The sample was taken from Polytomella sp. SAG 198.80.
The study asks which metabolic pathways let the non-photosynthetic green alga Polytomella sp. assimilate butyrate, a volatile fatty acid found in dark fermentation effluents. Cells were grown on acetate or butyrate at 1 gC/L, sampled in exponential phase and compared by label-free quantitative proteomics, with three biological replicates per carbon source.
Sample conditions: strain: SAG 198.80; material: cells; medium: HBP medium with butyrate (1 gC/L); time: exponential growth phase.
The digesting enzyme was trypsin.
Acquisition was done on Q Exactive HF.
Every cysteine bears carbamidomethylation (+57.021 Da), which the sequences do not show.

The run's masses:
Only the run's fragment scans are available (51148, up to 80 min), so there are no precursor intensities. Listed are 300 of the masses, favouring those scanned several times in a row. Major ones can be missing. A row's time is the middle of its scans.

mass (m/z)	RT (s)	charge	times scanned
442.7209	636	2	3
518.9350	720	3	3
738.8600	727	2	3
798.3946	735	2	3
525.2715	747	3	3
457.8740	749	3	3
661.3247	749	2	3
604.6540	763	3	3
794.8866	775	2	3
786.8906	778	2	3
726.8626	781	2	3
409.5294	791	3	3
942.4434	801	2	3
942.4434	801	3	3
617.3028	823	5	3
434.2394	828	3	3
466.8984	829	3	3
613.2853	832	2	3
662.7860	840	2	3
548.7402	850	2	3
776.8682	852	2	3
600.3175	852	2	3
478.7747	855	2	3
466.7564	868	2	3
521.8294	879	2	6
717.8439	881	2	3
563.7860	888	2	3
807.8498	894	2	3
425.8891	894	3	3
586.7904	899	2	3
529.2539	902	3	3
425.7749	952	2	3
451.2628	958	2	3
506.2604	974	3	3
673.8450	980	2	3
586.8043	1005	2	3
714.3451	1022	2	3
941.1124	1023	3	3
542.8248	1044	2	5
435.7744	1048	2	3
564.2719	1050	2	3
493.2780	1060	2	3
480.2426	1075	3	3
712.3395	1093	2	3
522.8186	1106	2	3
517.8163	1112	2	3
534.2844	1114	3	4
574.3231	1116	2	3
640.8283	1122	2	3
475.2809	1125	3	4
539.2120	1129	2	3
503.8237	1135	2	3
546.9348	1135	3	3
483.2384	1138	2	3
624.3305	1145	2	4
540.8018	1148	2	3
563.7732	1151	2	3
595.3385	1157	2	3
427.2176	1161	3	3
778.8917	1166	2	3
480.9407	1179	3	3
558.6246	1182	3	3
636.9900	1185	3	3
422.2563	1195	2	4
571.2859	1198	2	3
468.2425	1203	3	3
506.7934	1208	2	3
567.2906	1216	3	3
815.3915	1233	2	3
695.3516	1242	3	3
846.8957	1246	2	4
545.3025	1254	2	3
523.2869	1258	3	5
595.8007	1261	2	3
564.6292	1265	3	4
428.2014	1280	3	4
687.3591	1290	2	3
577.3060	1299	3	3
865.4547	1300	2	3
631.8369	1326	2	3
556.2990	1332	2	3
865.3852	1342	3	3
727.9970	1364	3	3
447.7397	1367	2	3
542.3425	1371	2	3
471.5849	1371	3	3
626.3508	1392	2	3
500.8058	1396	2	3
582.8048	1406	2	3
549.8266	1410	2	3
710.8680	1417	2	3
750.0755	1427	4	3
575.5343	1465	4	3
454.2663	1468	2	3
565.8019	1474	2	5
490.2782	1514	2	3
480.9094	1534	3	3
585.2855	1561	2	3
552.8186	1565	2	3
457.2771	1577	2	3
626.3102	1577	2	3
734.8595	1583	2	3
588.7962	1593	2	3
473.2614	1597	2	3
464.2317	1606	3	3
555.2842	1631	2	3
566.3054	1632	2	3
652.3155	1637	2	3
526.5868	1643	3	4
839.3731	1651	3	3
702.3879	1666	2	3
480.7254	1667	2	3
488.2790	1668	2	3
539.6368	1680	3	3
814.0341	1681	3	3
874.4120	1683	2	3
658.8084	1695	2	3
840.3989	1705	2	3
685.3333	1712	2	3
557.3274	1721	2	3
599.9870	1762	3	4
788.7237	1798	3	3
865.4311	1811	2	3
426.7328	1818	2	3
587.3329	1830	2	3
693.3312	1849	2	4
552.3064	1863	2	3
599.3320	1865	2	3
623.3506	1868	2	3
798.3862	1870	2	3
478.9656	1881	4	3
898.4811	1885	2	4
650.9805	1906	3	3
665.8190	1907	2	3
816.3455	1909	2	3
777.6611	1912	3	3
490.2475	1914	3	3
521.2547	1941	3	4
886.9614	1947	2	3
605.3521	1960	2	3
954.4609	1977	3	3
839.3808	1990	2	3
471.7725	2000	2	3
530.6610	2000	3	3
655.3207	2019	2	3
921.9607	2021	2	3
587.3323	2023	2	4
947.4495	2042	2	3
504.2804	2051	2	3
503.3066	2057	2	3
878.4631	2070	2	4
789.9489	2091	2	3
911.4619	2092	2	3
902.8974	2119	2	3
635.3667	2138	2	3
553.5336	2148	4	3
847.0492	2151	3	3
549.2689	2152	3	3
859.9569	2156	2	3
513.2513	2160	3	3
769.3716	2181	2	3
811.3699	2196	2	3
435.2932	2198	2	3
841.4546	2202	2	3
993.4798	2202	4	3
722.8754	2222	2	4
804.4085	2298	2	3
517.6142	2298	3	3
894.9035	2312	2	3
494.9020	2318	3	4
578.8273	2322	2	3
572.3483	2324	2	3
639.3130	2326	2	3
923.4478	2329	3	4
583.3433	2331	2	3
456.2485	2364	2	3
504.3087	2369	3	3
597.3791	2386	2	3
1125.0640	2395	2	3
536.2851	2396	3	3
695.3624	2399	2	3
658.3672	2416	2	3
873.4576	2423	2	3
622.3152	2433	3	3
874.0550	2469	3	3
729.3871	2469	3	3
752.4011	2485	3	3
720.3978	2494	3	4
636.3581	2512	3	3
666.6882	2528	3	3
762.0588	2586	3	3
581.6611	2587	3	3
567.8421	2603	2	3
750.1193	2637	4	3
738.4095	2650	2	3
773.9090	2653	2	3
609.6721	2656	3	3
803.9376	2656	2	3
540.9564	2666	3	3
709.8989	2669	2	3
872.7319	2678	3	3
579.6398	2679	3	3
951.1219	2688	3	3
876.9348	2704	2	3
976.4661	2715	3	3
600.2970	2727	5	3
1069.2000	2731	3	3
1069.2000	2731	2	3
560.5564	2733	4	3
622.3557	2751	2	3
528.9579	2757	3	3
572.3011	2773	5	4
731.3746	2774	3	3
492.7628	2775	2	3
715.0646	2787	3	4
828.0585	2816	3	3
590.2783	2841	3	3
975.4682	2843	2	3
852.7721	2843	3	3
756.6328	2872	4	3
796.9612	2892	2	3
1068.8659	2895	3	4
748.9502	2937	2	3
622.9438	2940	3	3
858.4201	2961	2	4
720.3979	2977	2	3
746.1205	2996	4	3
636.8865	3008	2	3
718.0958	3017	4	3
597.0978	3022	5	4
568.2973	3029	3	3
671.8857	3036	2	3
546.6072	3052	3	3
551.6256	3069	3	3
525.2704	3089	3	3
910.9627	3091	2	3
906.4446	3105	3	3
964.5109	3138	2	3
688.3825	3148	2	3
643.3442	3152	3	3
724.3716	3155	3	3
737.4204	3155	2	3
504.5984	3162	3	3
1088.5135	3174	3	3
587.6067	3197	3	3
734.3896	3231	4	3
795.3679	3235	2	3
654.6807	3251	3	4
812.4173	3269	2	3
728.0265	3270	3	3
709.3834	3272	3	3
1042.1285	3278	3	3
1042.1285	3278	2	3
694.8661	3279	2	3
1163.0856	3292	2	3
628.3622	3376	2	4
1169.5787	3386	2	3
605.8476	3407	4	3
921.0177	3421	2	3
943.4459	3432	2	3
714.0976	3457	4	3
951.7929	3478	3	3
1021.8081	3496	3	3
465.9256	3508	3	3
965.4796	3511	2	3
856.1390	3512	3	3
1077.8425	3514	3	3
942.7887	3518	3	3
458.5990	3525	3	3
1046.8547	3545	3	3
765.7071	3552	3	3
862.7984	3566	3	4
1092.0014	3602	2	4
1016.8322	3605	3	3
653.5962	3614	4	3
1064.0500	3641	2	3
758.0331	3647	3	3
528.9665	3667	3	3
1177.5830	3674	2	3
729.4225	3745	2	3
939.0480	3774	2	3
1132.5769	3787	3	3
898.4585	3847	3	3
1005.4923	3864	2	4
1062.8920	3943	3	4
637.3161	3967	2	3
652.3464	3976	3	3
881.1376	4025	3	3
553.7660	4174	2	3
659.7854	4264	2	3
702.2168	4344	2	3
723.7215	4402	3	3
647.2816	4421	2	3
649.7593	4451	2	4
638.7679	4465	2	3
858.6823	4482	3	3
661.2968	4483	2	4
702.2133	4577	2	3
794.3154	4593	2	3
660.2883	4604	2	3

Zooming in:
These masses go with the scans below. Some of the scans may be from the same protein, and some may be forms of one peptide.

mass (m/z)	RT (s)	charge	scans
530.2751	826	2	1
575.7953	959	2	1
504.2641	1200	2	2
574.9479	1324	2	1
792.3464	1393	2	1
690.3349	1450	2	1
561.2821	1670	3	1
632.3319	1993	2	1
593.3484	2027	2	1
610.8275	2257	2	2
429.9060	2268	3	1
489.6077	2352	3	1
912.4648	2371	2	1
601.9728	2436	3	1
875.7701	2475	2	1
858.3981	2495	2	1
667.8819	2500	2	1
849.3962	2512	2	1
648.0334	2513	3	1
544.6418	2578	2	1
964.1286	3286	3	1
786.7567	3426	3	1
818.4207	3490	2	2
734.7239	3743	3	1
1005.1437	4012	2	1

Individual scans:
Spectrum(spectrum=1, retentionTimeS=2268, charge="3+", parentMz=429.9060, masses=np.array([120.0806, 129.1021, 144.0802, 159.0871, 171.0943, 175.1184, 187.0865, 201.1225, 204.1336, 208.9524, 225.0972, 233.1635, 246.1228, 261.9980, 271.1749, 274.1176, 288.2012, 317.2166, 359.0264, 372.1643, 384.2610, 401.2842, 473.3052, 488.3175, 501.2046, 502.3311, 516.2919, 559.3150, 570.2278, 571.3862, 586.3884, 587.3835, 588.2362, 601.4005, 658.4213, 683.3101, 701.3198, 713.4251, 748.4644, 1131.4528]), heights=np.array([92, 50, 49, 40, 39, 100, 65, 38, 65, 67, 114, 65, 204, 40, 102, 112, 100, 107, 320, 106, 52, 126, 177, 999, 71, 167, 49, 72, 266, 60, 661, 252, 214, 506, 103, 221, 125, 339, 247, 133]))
Interpreted peaks:
- y1+, 175.1184
- y2+, 288.2012
- y3+, 401.2842
- y4+, 488.3175
- y5+, 587.3835
- b2+, 225.0972
- b3+, 372.1643
- b4+, 501.2046
- b5+, 588.2362
- b6+, 701.3198
- y2-NH3+, 271.1749
- y3-NH3+, 384.2610
- b5-H2O+, 570.2278
- b6-H2O+, 683.3101
- SL internal, 201.1225
- F immonium, 120.0806
Peptide: SHFESLVSLIR (confident)
Source protein: Carbohydrate kinase PfkB domain-containing protein (PPAR00522_LOCUS1085, A0A7S0UNA7, Polytomella parva)

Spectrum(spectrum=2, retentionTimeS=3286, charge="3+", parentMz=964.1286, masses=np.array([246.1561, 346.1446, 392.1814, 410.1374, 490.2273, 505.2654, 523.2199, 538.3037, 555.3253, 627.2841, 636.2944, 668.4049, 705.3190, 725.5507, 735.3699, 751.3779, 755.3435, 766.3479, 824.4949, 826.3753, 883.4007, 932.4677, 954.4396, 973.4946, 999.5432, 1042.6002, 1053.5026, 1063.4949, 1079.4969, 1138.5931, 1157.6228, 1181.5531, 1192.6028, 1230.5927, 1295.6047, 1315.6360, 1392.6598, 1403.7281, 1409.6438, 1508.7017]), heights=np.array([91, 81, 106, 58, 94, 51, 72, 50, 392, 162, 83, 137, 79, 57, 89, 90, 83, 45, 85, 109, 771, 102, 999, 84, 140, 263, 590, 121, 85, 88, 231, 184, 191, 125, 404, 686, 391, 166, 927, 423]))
Interpreted peaks:
- y2+, 246.1561
- y4+, 490.2273
- y5+, 627.2841
- y6+, 755.3435
- y7+, 826.3753
- y8+, 883.4007
- y9+, 954.4396
- y10+, 1053.5026
- y11+, 1181.5531
- y12+, 1295.6047
- y13+, 1409.6438
- y13++, 705.3190
- y14+, 1508.7017
- b3+, 346.1446
- b6+, 735.3699
- DYL internal, 392.1814
- MDY internal, 410.1374
- DYLL internal, 505.2654
- MDYL internal, 523.2199
Peptide: VMDYLLLEEEFVNNQVAGAQHEDAR (confident)
Source protein: 26S proteasome regulatory subunit 4 homolog (PPAR00522_LOCUS17456, A0A7S0VBW3, Polytomella parva)

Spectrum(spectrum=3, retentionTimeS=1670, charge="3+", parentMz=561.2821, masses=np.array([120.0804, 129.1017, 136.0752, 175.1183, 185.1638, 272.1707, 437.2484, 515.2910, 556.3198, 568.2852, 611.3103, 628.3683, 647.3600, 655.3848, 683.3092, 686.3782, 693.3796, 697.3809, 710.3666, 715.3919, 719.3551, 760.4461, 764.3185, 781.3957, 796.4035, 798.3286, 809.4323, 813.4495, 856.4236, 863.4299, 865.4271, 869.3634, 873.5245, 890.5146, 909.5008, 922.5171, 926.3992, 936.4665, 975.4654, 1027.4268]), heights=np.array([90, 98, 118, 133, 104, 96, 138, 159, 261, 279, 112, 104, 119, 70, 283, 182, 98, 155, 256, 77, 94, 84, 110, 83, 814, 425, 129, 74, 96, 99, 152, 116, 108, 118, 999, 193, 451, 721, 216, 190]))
Interpreted peaks:
- y1+, 175.1183
- y3+, 437.2484
- y4+, 568.2852
- y5+, 683.3092
- y6+, 798.3286
- y7+, 869.3634
- y8+, 926.3992
- y9+, 1027.4268
- b4+, 556.3198
- b5+, 655.3848
- b7+, 813.4495
- y11-H2O++, 611.3103
- b2-H2O++, 120.0804
- Y immonium, 136.0752
Peptide: KQWIVTGADDMYVR (confident)
Source protein: Beta'-coat protein (PPAR00522_LOCUS19012, A0A7S0VFA5, Polytomella parva)

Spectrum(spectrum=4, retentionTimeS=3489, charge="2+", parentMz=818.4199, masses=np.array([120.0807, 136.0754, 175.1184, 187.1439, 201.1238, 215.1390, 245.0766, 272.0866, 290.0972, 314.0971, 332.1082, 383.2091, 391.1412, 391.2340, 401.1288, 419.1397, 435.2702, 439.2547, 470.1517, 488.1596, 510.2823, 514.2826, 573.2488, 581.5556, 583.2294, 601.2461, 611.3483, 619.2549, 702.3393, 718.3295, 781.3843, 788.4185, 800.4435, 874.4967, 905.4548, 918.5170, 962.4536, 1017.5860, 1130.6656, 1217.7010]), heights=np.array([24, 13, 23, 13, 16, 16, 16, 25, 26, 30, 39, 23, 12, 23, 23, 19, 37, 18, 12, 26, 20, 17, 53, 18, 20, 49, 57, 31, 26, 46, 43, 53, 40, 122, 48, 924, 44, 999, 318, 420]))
Interpreted peaks:
- y1+, 175.1184
- y3+, 435.2702
- y7+, 918.5170
- y8+, 1017.5860
- y9+, 1130.6656
- y10+, 1217.7010
- b3+, 290.0972
- b4+, 419.1397
- b6+, 619.2549
- b7+, 718.3295
- y6-NH3+, 800.4435
- b3-H2O+, 272.0866
- b4-H2O+, 401.1288
- b5-H2O+, 488.1596
- b6-H2O+, 601.2461
- SL internal, 201.1238
- DE internal, 245.0766
- SDE-H2O internal, 314.0971
- SDE internal, 332.1082
- PWV internal, 383.2091
- F immonium, 120.0807
Peptide: SSDESLVTPWVFLR (confident)
Source protein: P-type Ca(2+) transporter (PPAR00522_LOCUS7380, A0A7S0UWQ2, Polytomella parva)

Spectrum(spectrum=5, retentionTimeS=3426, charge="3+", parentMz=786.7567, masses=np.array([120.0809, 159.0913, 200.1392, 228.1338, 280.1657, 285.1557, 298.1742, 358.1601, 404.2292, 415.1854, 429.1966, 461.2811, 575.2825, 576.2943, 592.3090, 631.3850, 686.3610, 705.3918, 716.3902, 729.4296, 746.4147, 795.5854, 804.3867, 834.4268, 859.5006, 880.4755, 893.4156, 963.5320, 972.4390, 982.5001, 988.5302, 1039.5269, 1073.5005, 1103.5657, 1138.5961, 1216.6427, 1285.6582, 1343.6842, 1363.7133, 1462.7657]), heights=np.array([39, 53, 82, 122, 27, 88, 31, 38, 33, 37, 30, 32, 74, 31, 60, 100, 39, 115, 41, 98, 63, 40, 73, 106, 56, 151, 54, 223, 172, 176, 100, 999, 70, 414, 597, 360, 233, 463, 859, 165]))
Interpreted peaks:
- y4+, 461.2811
- y6+, 631.3850
- y7+, 746.4147
- y8+, 859.5006
- y9+, 988.5302
- y10+, 1103.5657
- y11+, 1216.6427
- y12+, 1363.7133
- y13+, 1462.7657
- y16++, 880.4755
- b4+, 415.1854
- y18-H2O++, 963.5320
- AVG internal, 228.1338
- PSI-H2O internal, 280.1657
- PSI internal, 298.1742
- DEL internal, 358.1601
- ADEL internal, 429.1966
- F immonium, 120.0809
Peptide: VADELAPSIVFIDEIDAVGTKR (confident)
Source protein: 26S proteasome regulatory subunit 4 homolog (PPAR00522_LOCUS17456, A0A7S0VBW3, Polytomella parva)

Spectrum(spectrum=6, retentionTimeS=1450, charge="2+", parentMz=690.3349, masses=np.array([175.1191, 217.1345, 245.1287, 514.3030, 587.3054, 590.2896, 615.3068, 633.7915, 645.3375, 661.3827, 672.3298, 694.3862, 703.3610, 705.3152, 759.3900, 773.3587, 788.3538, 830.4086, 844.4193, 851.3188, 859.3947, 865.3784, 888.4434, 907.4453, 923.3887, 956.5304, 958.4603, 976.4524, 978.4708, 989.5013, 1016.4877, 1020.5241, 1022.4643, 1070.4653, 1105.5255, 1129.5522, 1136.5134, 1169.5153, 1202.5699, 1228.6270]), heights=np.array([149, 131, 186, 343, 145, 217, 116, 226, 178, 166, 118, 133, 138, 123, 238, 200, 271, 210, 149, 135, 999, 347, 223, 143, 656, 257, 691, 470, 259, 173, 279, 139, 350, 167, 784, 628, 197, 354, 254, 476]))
Interpreted peaks:
- y1+, 175.1191
- y5+, 590.2896
- y6+, 705.3152
- y8+, 923.3887
- y9+, 1022.4643
- y10+, 1169.5153
- y11++, 633.7915
- y7-CH4SO+, 788.3538
- y8-CH4SO+, 859.3947
- y9-CH4SO+, 958.4603
- y10-CH4SO+, 1105.5255
Peptide: IPFVAM(+15.99)DVNSDR (confident)
Source protein: RCK N-terminal domain-containing protein (PPAR00522_LOCUS7322, A0A7S0UW91, Polytomella parva)

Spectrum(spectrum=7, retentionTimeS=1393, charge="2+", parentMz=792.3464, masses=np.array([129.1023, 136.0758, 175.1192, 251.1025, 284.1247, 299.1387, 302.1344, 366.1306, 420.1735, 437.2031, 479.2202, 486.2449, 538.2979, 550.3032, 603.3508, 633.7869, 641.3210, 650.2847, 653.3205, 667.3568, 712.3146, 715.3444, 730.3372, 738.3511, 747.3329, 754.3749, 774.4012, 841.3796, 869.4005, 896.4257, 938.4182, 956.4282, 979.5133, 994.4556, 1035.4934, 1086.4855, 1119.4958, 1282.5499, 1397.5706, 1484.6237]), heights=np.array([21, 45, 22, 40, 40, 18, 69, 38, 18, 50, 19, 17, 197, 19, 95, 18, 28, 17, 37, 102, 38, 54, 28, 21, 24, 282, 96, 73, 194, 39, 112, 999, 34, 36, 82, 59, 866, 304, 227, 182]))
Interpreted peaks:
- y1+, 175.1192
- y4+, 538.2979
- y5+, 653.3205
- y6+, 754.3749
- y7+, 869.4005
- y8+, 956.4282
- y9+, 1119.4958
- y10+, 1282.5499
- y11+, 1397.5706
- y12+, 1484.6237
- b3+, 302.1344
- y8-H2O+, 938.4182
- b3-H2O+, 284.1247
- YS internal, 251.1025
- SDY internal, 366.1306
- Y immonium, 136.0758
Peptide: VSDYYSDTDYLSR (confident)
Source protein: SAM domain-containing protein (PPAR00522_LOCUS8992, A0A7S0UYY4, Polytomella parva)

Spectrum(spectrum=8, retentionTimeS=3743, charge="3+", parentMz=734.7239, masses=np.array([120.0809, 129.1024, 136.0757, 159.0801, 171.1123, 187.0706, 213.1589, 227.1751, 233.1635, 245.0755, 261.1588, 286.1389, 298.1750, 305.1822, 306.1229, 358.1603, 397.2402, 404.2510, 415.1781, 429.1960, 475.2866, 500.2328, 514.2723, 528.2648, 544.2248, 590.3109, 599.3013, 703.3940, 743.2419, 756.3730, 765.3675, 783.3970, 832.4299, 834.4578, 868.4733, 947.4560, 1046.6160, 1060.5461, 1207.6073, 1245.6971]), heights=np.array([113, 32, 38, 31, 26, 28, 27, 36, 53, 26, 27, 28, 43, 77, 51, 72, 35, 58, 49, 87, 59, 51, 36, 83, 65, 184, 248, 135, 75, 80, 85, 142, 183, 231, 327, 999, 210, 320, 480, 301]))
Against scan 5, the neutral mass is about 156.10 Da lighter. The peaks in common include that scan's b4+. Shifted by that mass: scan 5's y4+ to 305.1822 (y3+ here), y6+ to 475.2866 (y5+ here), y7+ to 590.3109 (y6+ here), y8+ to 703.3940 (y7+ here), y9+ to 832.4299 (y8+ here).
Interpreted peaks:
- y3+, 305.1822
- y4+, 404.2510
- y5+, 475.2866
- y6+, 590.3109
- y7+, 703.3940
- y8+, 832.4299
- y9+, 947.4560
- y10+, 1060.5461
- y11+, 1207.6073
- b2+, 171.1123
- b3+, 286.1389
- b4+, 415.1781
- b5+, 528.2648
- b6+, 599.3013
- b8+, 783.3970
- y1-H2O+, 129.1024
- b8-H2O+, 765.3675
- AD internal, 187.0706
- IV internal, 213.1589
- FI-CO internal, 233.1635
- DE internal, 245.0755
- FI internal, 261.1588
- PSI internal, 298.1750
- DEL internal, 358.1603
- PSIV internal, 397.2402
- ADEL internal, 429.1960
- F immonium, 120.0809
Peptide: VADELAPSIVFIDEIDAVGTK (confident)
Source protein: 26S proteasome regulatory subunit 4 homolog (PPAR00522_LOCUS17456, A0A7S0VBW3, Polytomella parva)

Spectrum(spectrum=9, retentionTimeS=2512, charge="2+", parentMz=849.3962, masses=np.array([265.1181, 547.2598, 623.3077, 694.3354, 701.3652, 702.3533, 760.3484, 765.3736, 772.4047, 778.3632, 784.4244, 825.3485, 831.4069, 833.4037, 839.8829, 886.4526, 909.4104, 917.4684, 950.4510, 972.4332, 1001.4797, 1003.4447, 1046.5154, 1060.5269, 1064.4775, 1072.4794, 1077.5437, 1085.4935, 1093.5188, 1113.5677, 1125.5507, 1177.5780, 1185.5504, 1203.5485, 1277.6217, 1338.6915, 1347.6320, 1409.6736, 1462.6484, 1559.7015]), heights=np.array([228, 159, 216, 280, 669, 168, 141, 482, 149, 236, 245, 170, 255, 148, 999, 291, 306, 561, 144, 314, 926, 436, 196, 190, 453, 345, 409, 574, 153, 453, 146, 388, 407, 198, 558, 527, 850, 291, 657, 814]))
Interpreted peaks:
- y4+, 547.2598
- y6+, 825.3485
- y7+, 972.4332
- y8+, 1085.4935
- y10+, 1347.6320
- y11+, 1462.6484
- y12+, 1559.7015
- precursor-H2O++, 839.8829
Peptide: HPDYVIFYDWEGR at M+1 (confident)
Source protein: Beta'-coat protein (PPAR00522_LOCUS19012, A0A7S0VFA5, Polytomella parva)

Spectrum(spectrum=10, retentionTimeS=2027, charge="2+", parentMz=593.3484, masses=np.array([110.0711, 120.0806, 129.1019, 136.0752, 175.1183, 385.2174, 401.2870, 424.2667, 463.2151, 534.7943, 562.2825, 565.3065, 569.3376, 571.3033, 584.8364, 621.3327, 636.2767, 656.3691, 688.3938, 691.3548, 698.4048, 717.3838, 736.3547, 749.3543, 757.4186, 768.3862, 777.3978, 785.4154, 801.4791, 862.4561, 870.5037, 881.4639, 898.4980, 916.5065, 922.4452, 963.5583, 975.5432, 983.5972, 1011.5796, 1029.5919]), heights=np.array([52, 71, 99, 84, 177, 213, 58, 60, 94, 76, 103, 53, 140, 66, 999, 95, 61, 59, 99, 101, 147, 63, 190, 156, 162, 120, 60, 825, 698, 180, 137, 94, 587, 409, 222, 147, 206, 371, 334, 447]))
Interpreted peaks:
- y1+, 175.1183
- y3+, 401.2870
- y6+, 688.3938
- y7+, 801.4791
- y8+, 916.5065
- y9+, 1029.5919
- b3+, 385.2174
- b5+, 569.3376
- b6+, 656.3691
- b7+, 785.4154
- b8+, 898.4980
- b9+, 1011.5796
- b7-NH3+, 768.3862
- b8-NH3+, 881.4639
- a7+, 757.4186
- a8+, 870.5037
- precursor-NH3++, 584.8364
Peptide: RLDLASELLR (confident)
Source protein: SAM domain-containing protein (PPAR00522_LOCUS8992, A0A7S0UYY4, Polytomella parva)

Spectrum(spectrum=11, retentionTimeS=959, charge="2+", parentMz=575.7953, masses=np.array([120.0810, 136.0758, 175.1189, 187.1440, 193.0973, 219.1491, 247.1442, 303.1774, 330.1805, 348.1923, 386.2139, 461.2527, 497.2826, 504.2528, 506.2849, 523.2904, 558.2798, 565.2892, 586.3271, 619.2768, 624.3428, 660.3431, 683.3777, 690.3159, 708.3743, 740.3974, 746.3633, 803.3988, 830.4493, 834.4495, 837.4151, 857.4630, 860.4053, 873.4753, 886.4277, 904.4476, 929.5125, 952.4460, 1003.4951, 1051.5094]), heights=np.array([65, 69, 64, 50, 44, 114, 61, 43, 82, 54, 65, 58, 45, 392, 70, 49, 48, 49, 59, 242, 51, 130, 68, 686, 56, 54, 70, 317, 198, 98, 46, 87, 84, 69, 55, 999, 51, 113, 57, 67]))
Interpreted peaks:
- y1+, 175.1189
- y6+, 504.2528
- y7+, 619.2768
- y8+, 690.3159
- y9+, 803.3988
- y10+, 904.4476
- b2+, 247.1442
- b3+, 348.1923
- b3-H2O+, 330.1805
- a2+, 219.1491
- F immonium, 120.0810
Peptide: FVTIADGGAGSR (confident)
Source protein: P-type Ca(2+) transporter (PPAR00522_LOCUS7380, A0A7S0UWQ2, Polytomella parva)

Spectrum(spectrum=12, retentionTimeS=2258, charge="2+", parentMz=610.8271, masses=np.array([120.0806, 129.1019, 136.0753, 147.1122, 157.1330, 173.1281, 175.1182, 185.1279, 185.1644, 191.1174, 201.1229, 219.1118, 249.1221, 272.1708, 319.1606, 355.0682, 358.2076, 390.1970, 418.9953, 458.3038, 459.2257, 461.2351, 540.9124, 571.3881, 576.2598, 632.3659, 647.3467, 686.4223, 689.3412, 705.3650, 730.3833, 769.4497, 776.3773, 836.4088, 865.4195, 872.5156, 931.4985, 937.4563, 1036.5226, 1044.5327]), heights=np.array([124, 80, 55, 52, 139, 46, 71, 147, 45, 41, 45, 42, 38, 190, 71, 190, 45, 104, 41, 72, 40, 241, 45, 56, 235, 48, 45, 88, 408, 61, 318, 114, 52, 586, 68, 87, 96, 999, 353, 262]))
Interpreted peaks:
- y1+, 147.1122
- y3+, 319.1606
- y4+, 390.1970
- y5+, 461.2351
- y6+, 576.2598
- y7+, 689.3412
- y8+, 836.4088
- y9+, 937.4563
- y10+, 1036.5226
- b2+, 185.1279
- y1-H2O+, 129.1019
- a2+, 157.1330
- VT-CO internal, 173.1281
- VT internal, 201.1229
- TF internal, 249.1221
- F immonium, 120.0806
Peptide: ALVTFLDAAGDK (confident)
Source protein: RNA cytidine acetyltransferase (PPAR00522_LOCUS20104, A0A7S0VLN3, Polytomella parva)

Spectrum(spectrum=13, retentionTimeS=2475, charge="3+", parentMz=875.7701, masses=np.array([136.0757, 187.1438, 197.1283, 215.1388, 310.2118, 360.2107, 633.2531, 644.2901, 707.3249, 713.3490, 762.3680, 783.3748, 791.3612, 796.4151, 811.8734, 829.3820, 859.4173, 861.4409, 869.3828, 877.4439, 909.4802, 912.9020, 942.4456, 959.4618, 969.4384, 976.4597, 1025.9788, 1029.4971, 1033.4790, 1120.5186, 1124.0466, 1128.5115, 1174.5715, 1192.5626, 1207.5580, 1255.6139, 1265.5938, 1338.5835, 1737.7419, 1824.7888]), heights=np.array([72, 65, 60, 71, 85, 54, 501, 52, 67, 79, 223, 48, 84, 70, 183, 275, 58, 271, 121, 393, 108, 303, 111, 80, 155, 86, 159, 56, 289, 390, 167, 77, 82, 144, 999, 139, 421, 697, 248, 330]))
Interpreted peaks: nothing assigned
Peptide: no reliable match

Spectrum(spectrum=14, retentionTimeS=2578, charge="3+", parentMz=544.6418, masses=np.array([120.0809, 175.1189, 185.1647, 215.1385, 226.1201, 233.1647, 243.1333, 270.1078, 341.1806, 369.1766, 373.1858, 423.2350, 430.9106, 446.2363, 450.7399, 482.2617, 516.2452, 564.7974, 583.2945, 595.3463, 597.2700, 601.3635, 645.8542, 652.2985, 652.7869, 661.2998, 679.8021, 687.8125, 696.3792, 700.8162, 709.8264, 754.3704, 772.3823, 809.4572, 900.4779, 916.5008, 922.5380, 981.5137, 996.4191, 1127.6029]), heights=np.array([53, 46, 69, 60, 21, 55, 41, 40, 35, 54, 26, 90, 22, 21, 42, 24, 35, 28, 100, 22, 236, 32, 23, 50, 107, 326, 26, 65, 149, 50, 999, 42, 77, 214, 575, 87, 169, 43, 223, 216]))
Interpreted peaks:
- y1+, 175.1189
- y4+, 446.2363
- y5+, 583.2945
- y6+, 696.3792
- y7+, 809.4572
- y8+, 922.5380
- y12++, 645.8542
- y12+++, 430.9106
- b2+, 243.1333
- a2+, 215.1385
Peptide: ELVPGDVILLHVGDR (confident)
Source protein: P-type Ca(2+) transporter (PPAR00522_LOCUS7380, A0A7S0UWQ2, Polytomella parva)

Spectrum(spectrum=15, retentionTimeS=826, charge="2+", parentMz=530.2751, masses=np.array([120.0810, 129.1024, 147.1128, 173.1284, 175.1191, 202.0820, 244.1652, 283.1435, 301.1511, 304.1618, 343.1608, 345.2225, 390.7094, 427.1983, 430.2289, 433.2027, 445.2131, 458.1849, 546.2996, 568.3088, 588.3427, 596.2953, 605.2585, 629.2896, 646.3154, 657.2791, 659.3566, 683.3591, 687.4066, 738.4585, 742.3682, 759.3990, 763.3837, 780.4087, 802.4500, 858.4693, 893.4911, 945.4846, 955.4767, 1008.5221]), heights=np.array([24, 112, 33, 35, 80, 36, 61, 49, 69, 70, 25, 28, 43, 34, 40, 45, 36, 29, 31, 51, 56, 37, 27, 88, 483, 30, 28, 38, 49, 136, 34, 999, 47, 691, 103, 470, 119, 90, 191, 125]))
Interpreted peaks:
- y1+, 175.1191
- y2+, 304.1618
- y3+, 433.2027
- y5+, 646.3154
- y6+, 759.3990
- y7+, 858.4693
- b2+, 202.0820
- b3+, 301.1511
- y5-NH3+, 629.2896
- y6-NH3+, 742.3682
- b3-H2O+, 283.1435
- NVE internal, 343.1608
Peptide: NSVINVEER (confident)
Source protein: Peptidase M41 domain-containing protein (PPAR00522_LOCUS12544, A0A7S0V718, Polytomella parva)

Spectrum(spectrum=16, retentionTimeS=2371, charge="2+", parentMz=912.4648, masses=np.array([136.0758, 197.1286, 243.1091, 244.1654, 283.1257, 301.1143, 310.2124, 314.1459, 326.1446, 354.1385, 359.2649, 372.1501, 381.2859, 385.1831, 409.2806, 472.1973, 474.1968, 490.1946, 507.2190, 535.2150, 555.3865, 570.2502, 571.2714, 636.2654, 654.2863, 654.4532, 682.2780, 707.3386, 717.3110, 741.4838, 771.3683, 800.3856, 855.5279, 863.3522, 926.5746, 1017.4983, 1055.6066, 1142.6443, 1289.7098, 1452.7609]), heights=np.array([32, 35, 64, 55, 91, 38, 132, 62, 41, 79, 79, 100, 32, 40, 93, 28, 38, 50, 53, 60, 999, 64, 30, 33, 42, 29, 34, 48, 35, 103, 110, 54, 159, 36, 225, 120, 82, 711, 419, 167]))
Interpreted peaks:
- y3+, 359.2649
- y5+, 555.3865
- y6+, 654.4532
- y7+, 741.4838
- y8+, 855.5279
- y9+, 926.5746
- y10+, 1055.6066
- y11+, 1142.6443
- y12+, 1289.7098
- y13+, 1452.7609
- b5+, 372.1501
- b6+, 535.2150
- b7+, 682.2780
- b5-H2O+, 354.1385
- a6+, 507.2190
- a7+, 654.2863
- VP internal, 197.1286
- GAGD internal, 301.1143
- PVL internal, 310.2124
- VPVL internal, 409.2806
- Y immonium, 136.0758
Peptide: AGAGDYFSEANSVPVLVK (confident)
Source protein: SAM domain-containing protein (PPAR00522_LOCUS8992, A0A7S0UYY4, Polytomella parva)

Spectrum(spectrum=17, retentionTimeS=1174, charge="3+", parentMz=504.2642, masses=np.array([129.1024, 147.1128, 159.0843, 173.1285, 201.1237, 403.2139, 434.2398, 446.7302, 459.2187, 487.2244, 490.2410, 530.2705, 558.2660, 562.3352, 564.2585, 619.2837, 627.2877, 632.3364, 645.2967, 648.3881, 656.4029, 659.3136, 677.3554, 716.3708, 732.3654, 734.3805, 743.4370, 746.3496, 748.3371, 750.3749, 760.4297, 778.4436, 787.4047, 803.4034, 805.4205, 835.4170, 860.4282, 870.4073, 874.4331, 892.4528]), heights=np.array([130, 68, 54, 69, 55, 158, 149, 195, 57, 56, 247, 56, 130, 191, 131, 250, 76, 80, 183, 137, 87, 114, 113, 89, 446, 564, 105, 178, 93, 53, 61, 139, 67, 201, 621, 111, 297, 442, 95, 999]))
Interpreted peaks: nothing assigned
Peptide: not identified

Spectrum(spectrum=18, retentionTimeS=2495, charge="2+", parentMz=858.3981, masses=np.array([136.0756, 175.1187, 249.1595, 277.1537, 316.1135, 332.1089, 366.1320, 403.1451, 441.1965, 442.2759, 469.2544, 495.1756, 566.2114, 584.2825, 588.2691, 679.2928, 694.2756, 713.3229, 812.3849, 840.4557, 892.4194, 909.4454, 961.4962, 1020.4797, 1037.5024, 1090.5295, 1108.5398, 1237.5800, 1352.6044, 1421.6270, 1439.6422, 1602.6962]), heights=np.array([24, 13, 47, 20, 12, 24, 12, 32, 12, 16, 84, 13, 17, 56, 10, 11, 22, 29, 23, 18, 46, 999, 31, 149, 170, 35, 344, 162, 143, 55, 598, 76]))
Interpreted peaks:
- y1+, 175.1187
- y3+, 469.2544
- y4+, 584.2825
- y5+, 713.3229
- y6+, 812.3849
- y7+, 909.4454
- y8+, 1037.5024
- y9+, 1108.5398
- y10+, 1237.5800
- y11+, 1352.6044
- y12+, 1439.6422
- y13+, 1602.6962
- b2+, 277.1537
- b6+, 679.2928
- y7-NH3+, 892.4194
- y8-NH3+, 1020.4797
- y9-H2O+, 1090.5295
- y12-H2O+, 1421.6270
- a2+, 249.1595
- DEA internal, 316.1135
- SDE internal, 332.1089
- SDEA internal, 403.1451
- PVED internal, 441.1965
- PVEDF internal, 588.2691
- Y immonium, 136.0756
Peptide: IYSDEAQPVEDFFR (confident)
Source protein: adenylate kinase (PPAR00522_LOCUS22526, A0A7S0VMY3, Polytomella parva)

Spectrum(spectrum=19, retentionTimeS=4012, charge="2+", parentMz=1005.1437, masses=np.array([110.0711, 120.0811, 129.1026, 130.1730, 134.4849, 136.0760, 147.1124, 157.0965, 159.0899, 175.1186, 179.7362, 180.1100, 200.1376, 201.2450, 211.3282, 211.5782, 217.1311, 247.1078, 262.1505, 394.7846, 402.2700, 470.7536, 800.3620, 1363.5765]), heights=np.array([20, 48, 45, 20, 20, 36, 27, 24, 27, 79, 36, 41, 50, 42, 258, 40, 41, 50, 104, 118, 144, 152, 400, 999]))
Interpreted peaks: nothing assigned
Peptide: unidentified

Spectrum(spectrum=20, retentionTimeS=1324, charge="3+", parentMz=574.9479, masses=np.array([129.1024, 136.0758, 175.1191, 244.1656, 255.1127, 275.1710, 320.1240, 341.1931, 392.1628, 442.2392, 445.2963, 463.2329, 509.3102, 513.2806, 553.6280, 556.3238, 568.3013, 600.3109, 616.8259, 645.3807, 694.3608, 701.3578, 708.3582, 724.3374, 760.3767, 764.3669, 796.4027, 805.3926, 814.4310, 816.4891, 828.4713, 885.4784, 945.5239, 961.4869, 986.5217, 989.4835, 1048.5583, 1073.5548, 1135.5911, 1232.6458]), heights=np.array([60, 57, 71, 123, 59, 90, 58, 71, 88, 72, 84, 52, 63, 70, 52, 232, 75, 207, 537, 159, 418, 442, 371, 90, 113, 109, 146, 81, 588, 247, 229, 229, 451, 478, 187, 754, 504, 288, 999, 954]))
Interpreted peaks:
- y3+, 341.1931
- y4+, 442.2392
- y5+, 513.2806
- y6+, 600.3109
- y7+, 701.3578
- y8+, 814.4310
- y9+, 885.4784
- y10+, 986.5217
- y11+, 1073.5548
- y1-H2O+, 129.1024
- DFG internal, 320.1240
Peptide: STDFGAASTALTSATHGK (confident)
Source protein: SAM domain-containing protein (PPAR00522_LOCUS8992, A0A7S0UYY4, Polytomella parva)

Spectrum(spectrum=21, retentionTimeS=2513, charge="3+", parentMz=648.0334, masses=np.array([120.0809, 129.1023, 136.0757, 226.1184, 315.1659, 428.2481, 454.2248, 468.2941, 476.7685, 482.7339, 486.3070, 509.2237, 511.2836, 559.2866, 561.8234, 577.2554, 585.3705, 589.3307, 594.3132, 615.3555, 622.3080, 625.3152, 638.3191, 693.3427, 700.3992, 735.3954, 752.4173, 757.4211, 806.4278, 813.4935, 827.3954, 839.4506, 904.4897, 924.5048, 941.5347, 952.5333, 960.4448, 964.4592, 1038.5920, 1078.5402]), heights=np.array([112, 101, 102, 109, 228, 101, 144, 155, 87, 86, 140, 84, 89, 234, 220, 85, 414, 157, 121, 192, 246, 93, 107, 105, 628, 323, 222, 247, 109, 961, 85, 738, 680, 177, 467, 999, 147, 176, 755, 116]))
Interpreted peaks:
- y4+, 486.3070
- y5+, 585.3705
- y6+, 700.3992
- y7+, 813.4935
- y8+, 941.5347
- y9+, 1038.5920
- b5+, 589.3307
- b7+, 757.4211
- b8+, 904.4897
- y4-H2O+, 468.2941
- y8-NH3+, 924.5048
- y9-NH3++, 511.2836
- PQ internal, 226.1184
- F immonium, 120.0809
Peptide: VFVKDPAFPQLDVITPR (confident)
Source protein: ER membrane protein complex subunit 4 (PPAR00522_LOCUS15781, A0A7S0YL83, Polytomella parva)

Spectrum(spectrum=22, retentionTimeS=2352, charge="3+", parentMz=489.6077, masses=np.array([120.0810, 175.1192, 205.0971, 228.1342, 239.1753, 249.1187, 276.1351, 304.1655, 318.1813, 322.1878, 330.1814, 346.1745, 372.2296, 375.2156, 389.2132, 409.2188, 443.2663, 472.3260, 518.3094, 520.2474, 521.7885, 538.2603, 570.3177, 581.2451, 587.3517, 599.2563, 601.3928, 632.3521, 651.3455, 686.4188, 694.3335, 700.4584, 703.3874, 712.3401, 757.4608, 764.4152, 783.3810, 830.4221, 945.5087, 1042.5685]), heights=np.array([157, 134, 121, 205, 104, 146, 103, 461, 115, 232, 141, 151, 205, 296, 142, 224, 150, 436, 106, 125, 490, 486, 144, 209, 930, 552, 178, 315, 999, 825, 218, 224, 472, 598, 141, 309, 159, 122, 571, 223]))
Interpreted peaks:
- y1+, 175.1192
- y3+, 409.2188
- y4+, 538.2603
- y5+, 651.3455
- b3+, 322.1878
- b5+, 518.3094
- b6+, 632.3521
- b7+, 703.3874
- y4-H2O+, 520.2474
- F immonium, 120.0810
Peptide: AHLPVNALLEFSR (confident)
Source protein: P-type Ca(2+) transporter (PPAR00522_LOCUS7380, A0A7S0UWQ2, Polytomella parva)

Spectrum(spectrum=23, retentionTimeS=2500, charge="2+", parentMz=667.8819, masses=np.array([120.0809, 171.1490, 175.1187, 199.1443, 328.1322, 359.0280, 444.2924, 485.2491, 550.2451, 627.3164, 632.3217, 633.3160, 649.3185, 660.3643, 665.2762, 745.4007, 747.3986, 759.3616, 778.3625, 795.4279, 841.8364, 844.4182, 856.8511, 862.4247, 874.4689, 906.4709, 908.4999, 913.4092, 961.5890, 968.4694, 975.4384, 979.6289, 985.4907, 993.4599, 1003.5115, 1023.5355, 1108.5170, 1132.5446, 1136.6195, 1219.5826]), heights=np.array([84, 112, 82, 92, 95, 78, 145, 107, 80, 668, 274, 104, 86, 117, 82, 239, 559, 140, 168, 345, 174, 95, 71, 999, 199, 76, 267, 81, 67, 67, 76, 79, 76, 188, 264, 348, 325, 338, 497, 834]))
Interpreted peaks:
- y7+, 795.4279
- y8+, 908.4999
- y9+, 1023.5355
- y10+, 1136.6195
- b2+, 199.1443
- a2+, 171.1490
Peptide: VVLDLGSYEIVK (fairly confident)
Source protein: Carbohydrate kinase PfkB domain-containing protein (PPAR00522_LOCUS1085, A0A7S0UNA7, Polytomella parva)

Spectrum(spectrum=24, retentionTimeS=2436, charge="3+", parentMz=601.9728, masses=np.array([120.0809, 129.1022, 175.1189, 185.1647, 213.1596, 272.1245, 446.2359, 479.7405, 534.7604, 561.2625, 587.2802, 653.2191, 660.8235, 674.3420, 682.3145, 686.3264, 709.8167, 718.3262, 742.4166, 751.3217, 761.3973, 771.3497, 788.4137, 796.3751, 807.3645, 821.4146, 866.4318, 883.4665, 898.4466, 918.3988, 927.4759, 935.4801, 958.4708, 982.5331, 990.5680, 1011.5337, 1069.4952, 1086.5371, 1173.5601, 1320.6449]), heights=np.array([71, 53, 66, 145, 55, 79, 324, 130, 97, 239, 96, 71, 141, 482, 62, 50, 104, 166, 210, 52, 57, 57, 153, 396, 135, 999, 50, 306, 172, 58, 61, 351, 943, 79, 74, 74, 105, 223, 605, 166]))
Interpreted peaks:
- y1+, 175.1189
- y4+, 446.2359
- y5+, 561.2625
- y6+, 674.3420
- y7+, 821.4146
- y8+, 958.4708
- y8++, 479.7405
- y9+, 1086.5371
- y10+, 1173.5601
- y10++, 587.2802
- y11+, 1320.6449
- y11++, 660.8235
- y12++, 718.3262
- y14++, 796.3751
- b2+, 213.1596
- y5-H2O++, 272.1245
- y9-NH3+, 1069.4952
- y9-H2O++, 534.7604
- y12-NH3++, 709.8167
- a2+, 185.1647
- F immonium, 120.0809
Peptide: VLGVDFSQHFIDAAER (confident)
Source protein: Methyltransferase type 11 domain-containing protein (PPAR00522_LOCUS6135, A0A7S0UWG5, Polytomella parva)

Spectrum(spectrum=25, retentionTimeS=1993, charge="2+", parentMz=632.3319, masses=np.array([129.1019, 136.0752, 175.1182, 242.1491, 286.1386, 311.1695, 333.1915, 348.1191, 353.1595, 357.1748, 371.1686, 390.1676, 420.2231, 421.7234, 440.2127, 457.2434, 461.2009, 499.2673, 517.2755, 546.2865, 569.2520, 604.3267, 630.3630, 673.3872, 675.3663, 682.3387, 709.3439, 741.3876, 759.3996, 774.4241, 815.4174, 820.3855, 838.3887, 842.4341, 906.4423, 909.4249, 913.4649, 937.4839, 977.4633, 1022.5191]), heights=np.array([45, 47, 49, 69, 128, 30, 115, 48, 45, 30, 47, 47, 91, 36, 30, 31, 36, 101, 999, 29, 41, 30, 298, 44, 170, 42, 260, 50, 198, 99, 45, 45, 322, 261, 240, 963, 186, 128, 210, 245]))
Interpreted peaks:
- y1+, 175.1182
- y4+, 546.2865
- y5+, 709.3439
- y6+, 838.3887
- y7+, 909.4249
- y8+, 1022.5191
- b3+, 242.1491
- y6-H2O+, 820.3855
- Y immonium, 136.0752
Peptide: AGLLAEYELER (confident)
Source protein: SAM domain-containing protein (PPAR00522_LOCUS8992, A0A7S0UYY4, Polytomella parva)

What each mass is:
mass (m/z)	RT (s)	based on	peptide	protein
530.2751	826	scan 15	NSVINVEER	Peptidase M41 domain-containing protein (A0A7S0V718)
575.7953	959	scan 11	FVTIADGGAGSR	P-type Ca(2+) transporter (A0A7S0UWQ2)
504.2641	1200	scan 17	no label	-
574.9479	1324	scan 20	STDFGAASTALTSATHGK	SAM domain-containing protein (A0A7S0UYY4)
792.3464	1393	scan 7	VSDYYSDTDYLSR	SAM domain-containing protein (A0A7S0UYY4)
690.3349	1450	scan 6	IPFVAM(+15.99)DVNSDR	RCK N-terminal domain-containing protein (A0A7S0UW91)
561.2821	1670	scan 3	KQWIVTGADDMYVR	Beta'-coat protein (A0A7S0VFA5)
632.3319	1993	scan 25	AGLLAEYELER	SAM domain-containing protein (A0A7S0UYY4)
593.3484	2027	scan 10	RLDLASELLR	SAM domain-containing protein (A0A7S0UYY4)
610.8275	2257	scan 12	ALVTFLDAAGDK	RNA cytidine acetyltransferase (A0A7S0VLN3)
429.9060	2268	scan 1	SHFESLVSLIR	Carbohydrate kinase PfkB domain-containing protein (A0A7S0UNA7)
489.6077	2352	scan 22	AHLPVNALLEFSR	P-type Ca(2+) transporter (A0A7S0UWQ2)
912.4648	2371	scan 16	AGAGDYFSEANSVPVLVK	SAM domain-containing protein (A0A7S0UYY4)
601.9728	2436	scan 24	VLGVDFSQHFIDAAER	Methyltransferase type 11 domain-containing protein (A0A7S0UWG5)
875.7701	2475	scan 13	no label	-
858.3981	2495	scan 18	IYSDEAQPVEDFFR	adenylate kinase (A0A7S0VMY3)
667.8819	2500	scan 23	VVLDLGSYEIVK	Carbohydrate kinase PfkB domain-containing protein (A0A7S0UNA7)
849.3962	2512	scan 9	HPDYVIFYDWEGR at M+1	Beta'-coat protein (A0A7S0VFA5)
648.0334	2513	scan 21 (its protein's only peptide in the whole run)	VFVKDPAFPQLDVITPR	ER membrane protein complex subunit 4 (A0A7S0YL83) (rests on one peptide)
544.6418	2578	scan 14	ELVPGDVILLHVGDR	P-type Ca(2+) transporter (A0A7S0UWQ2)
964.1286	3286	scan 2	VMDYLLLEEEFVNNQVAGAQHEDAR	26S proteasome regulatory subunit 4 homolog (A0A7S0VBW3)
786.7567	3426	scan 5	VADELAPSIVFIDEIDAVGTKR	26S proteasome regulatory subunit 4 homolog (A0A7S0VBW3)
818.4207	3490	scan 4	SSDESLVTPWVFLR	P-type Ca(2+) transporter (A0A7S0UWQ2)
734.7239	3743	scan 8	VADELAPSIVFIDEIDAVGTK	26S proteasome regulatory subunit 4 homolog (A0A7S0VBW3)
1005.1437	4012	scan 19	no label	-

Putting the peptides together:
- Scans 1 and 23: 2 peptides of Carbohydrate kinase PfkB domain-containing protein (PPAR00522_LOCUS1085, A0A7S0UNA7, Polytomella parva). These scans cover residues 183-205 of its 399 residues.
- Scans 2, 5 and 8: 3 peptides of 26S proteasome regulatory subunit 4 homolog (PPAR00522_LOCUS17456, A0A7S0VBW3, Polytomella parva). These scans cover residues 71-95 and 276-297 of its 443 residues.
- Scans 3 and 9: 2 peptides of Beta'-coat protein (PPAR00522_LOCUS19012, A0A7S0VFA5, Polytomella parva). These scans cover residues 69-82 and 444-456 of its 513 residues.
- Scans 4, 11, 14 and 22: 4 peptides of P-type Ca(2+) transporter (PPAR00522_LOCUS7380, A0A7S0UWQ2, Polytomella parva). These scans cover residues 149-163, 399-410, 605-617 and 988-1001 of its 1224 residues.
- Scans 7, 10, 16, 20 and 25: 5 peptides of SAM domain-containing protein (PPAR00522_LOCUS8992, A0A7S0UYY4, Polytomella parva). These scans cover residues 2-14, 37-47, 143-160, 292-301 and 366-383 of its 559 residues.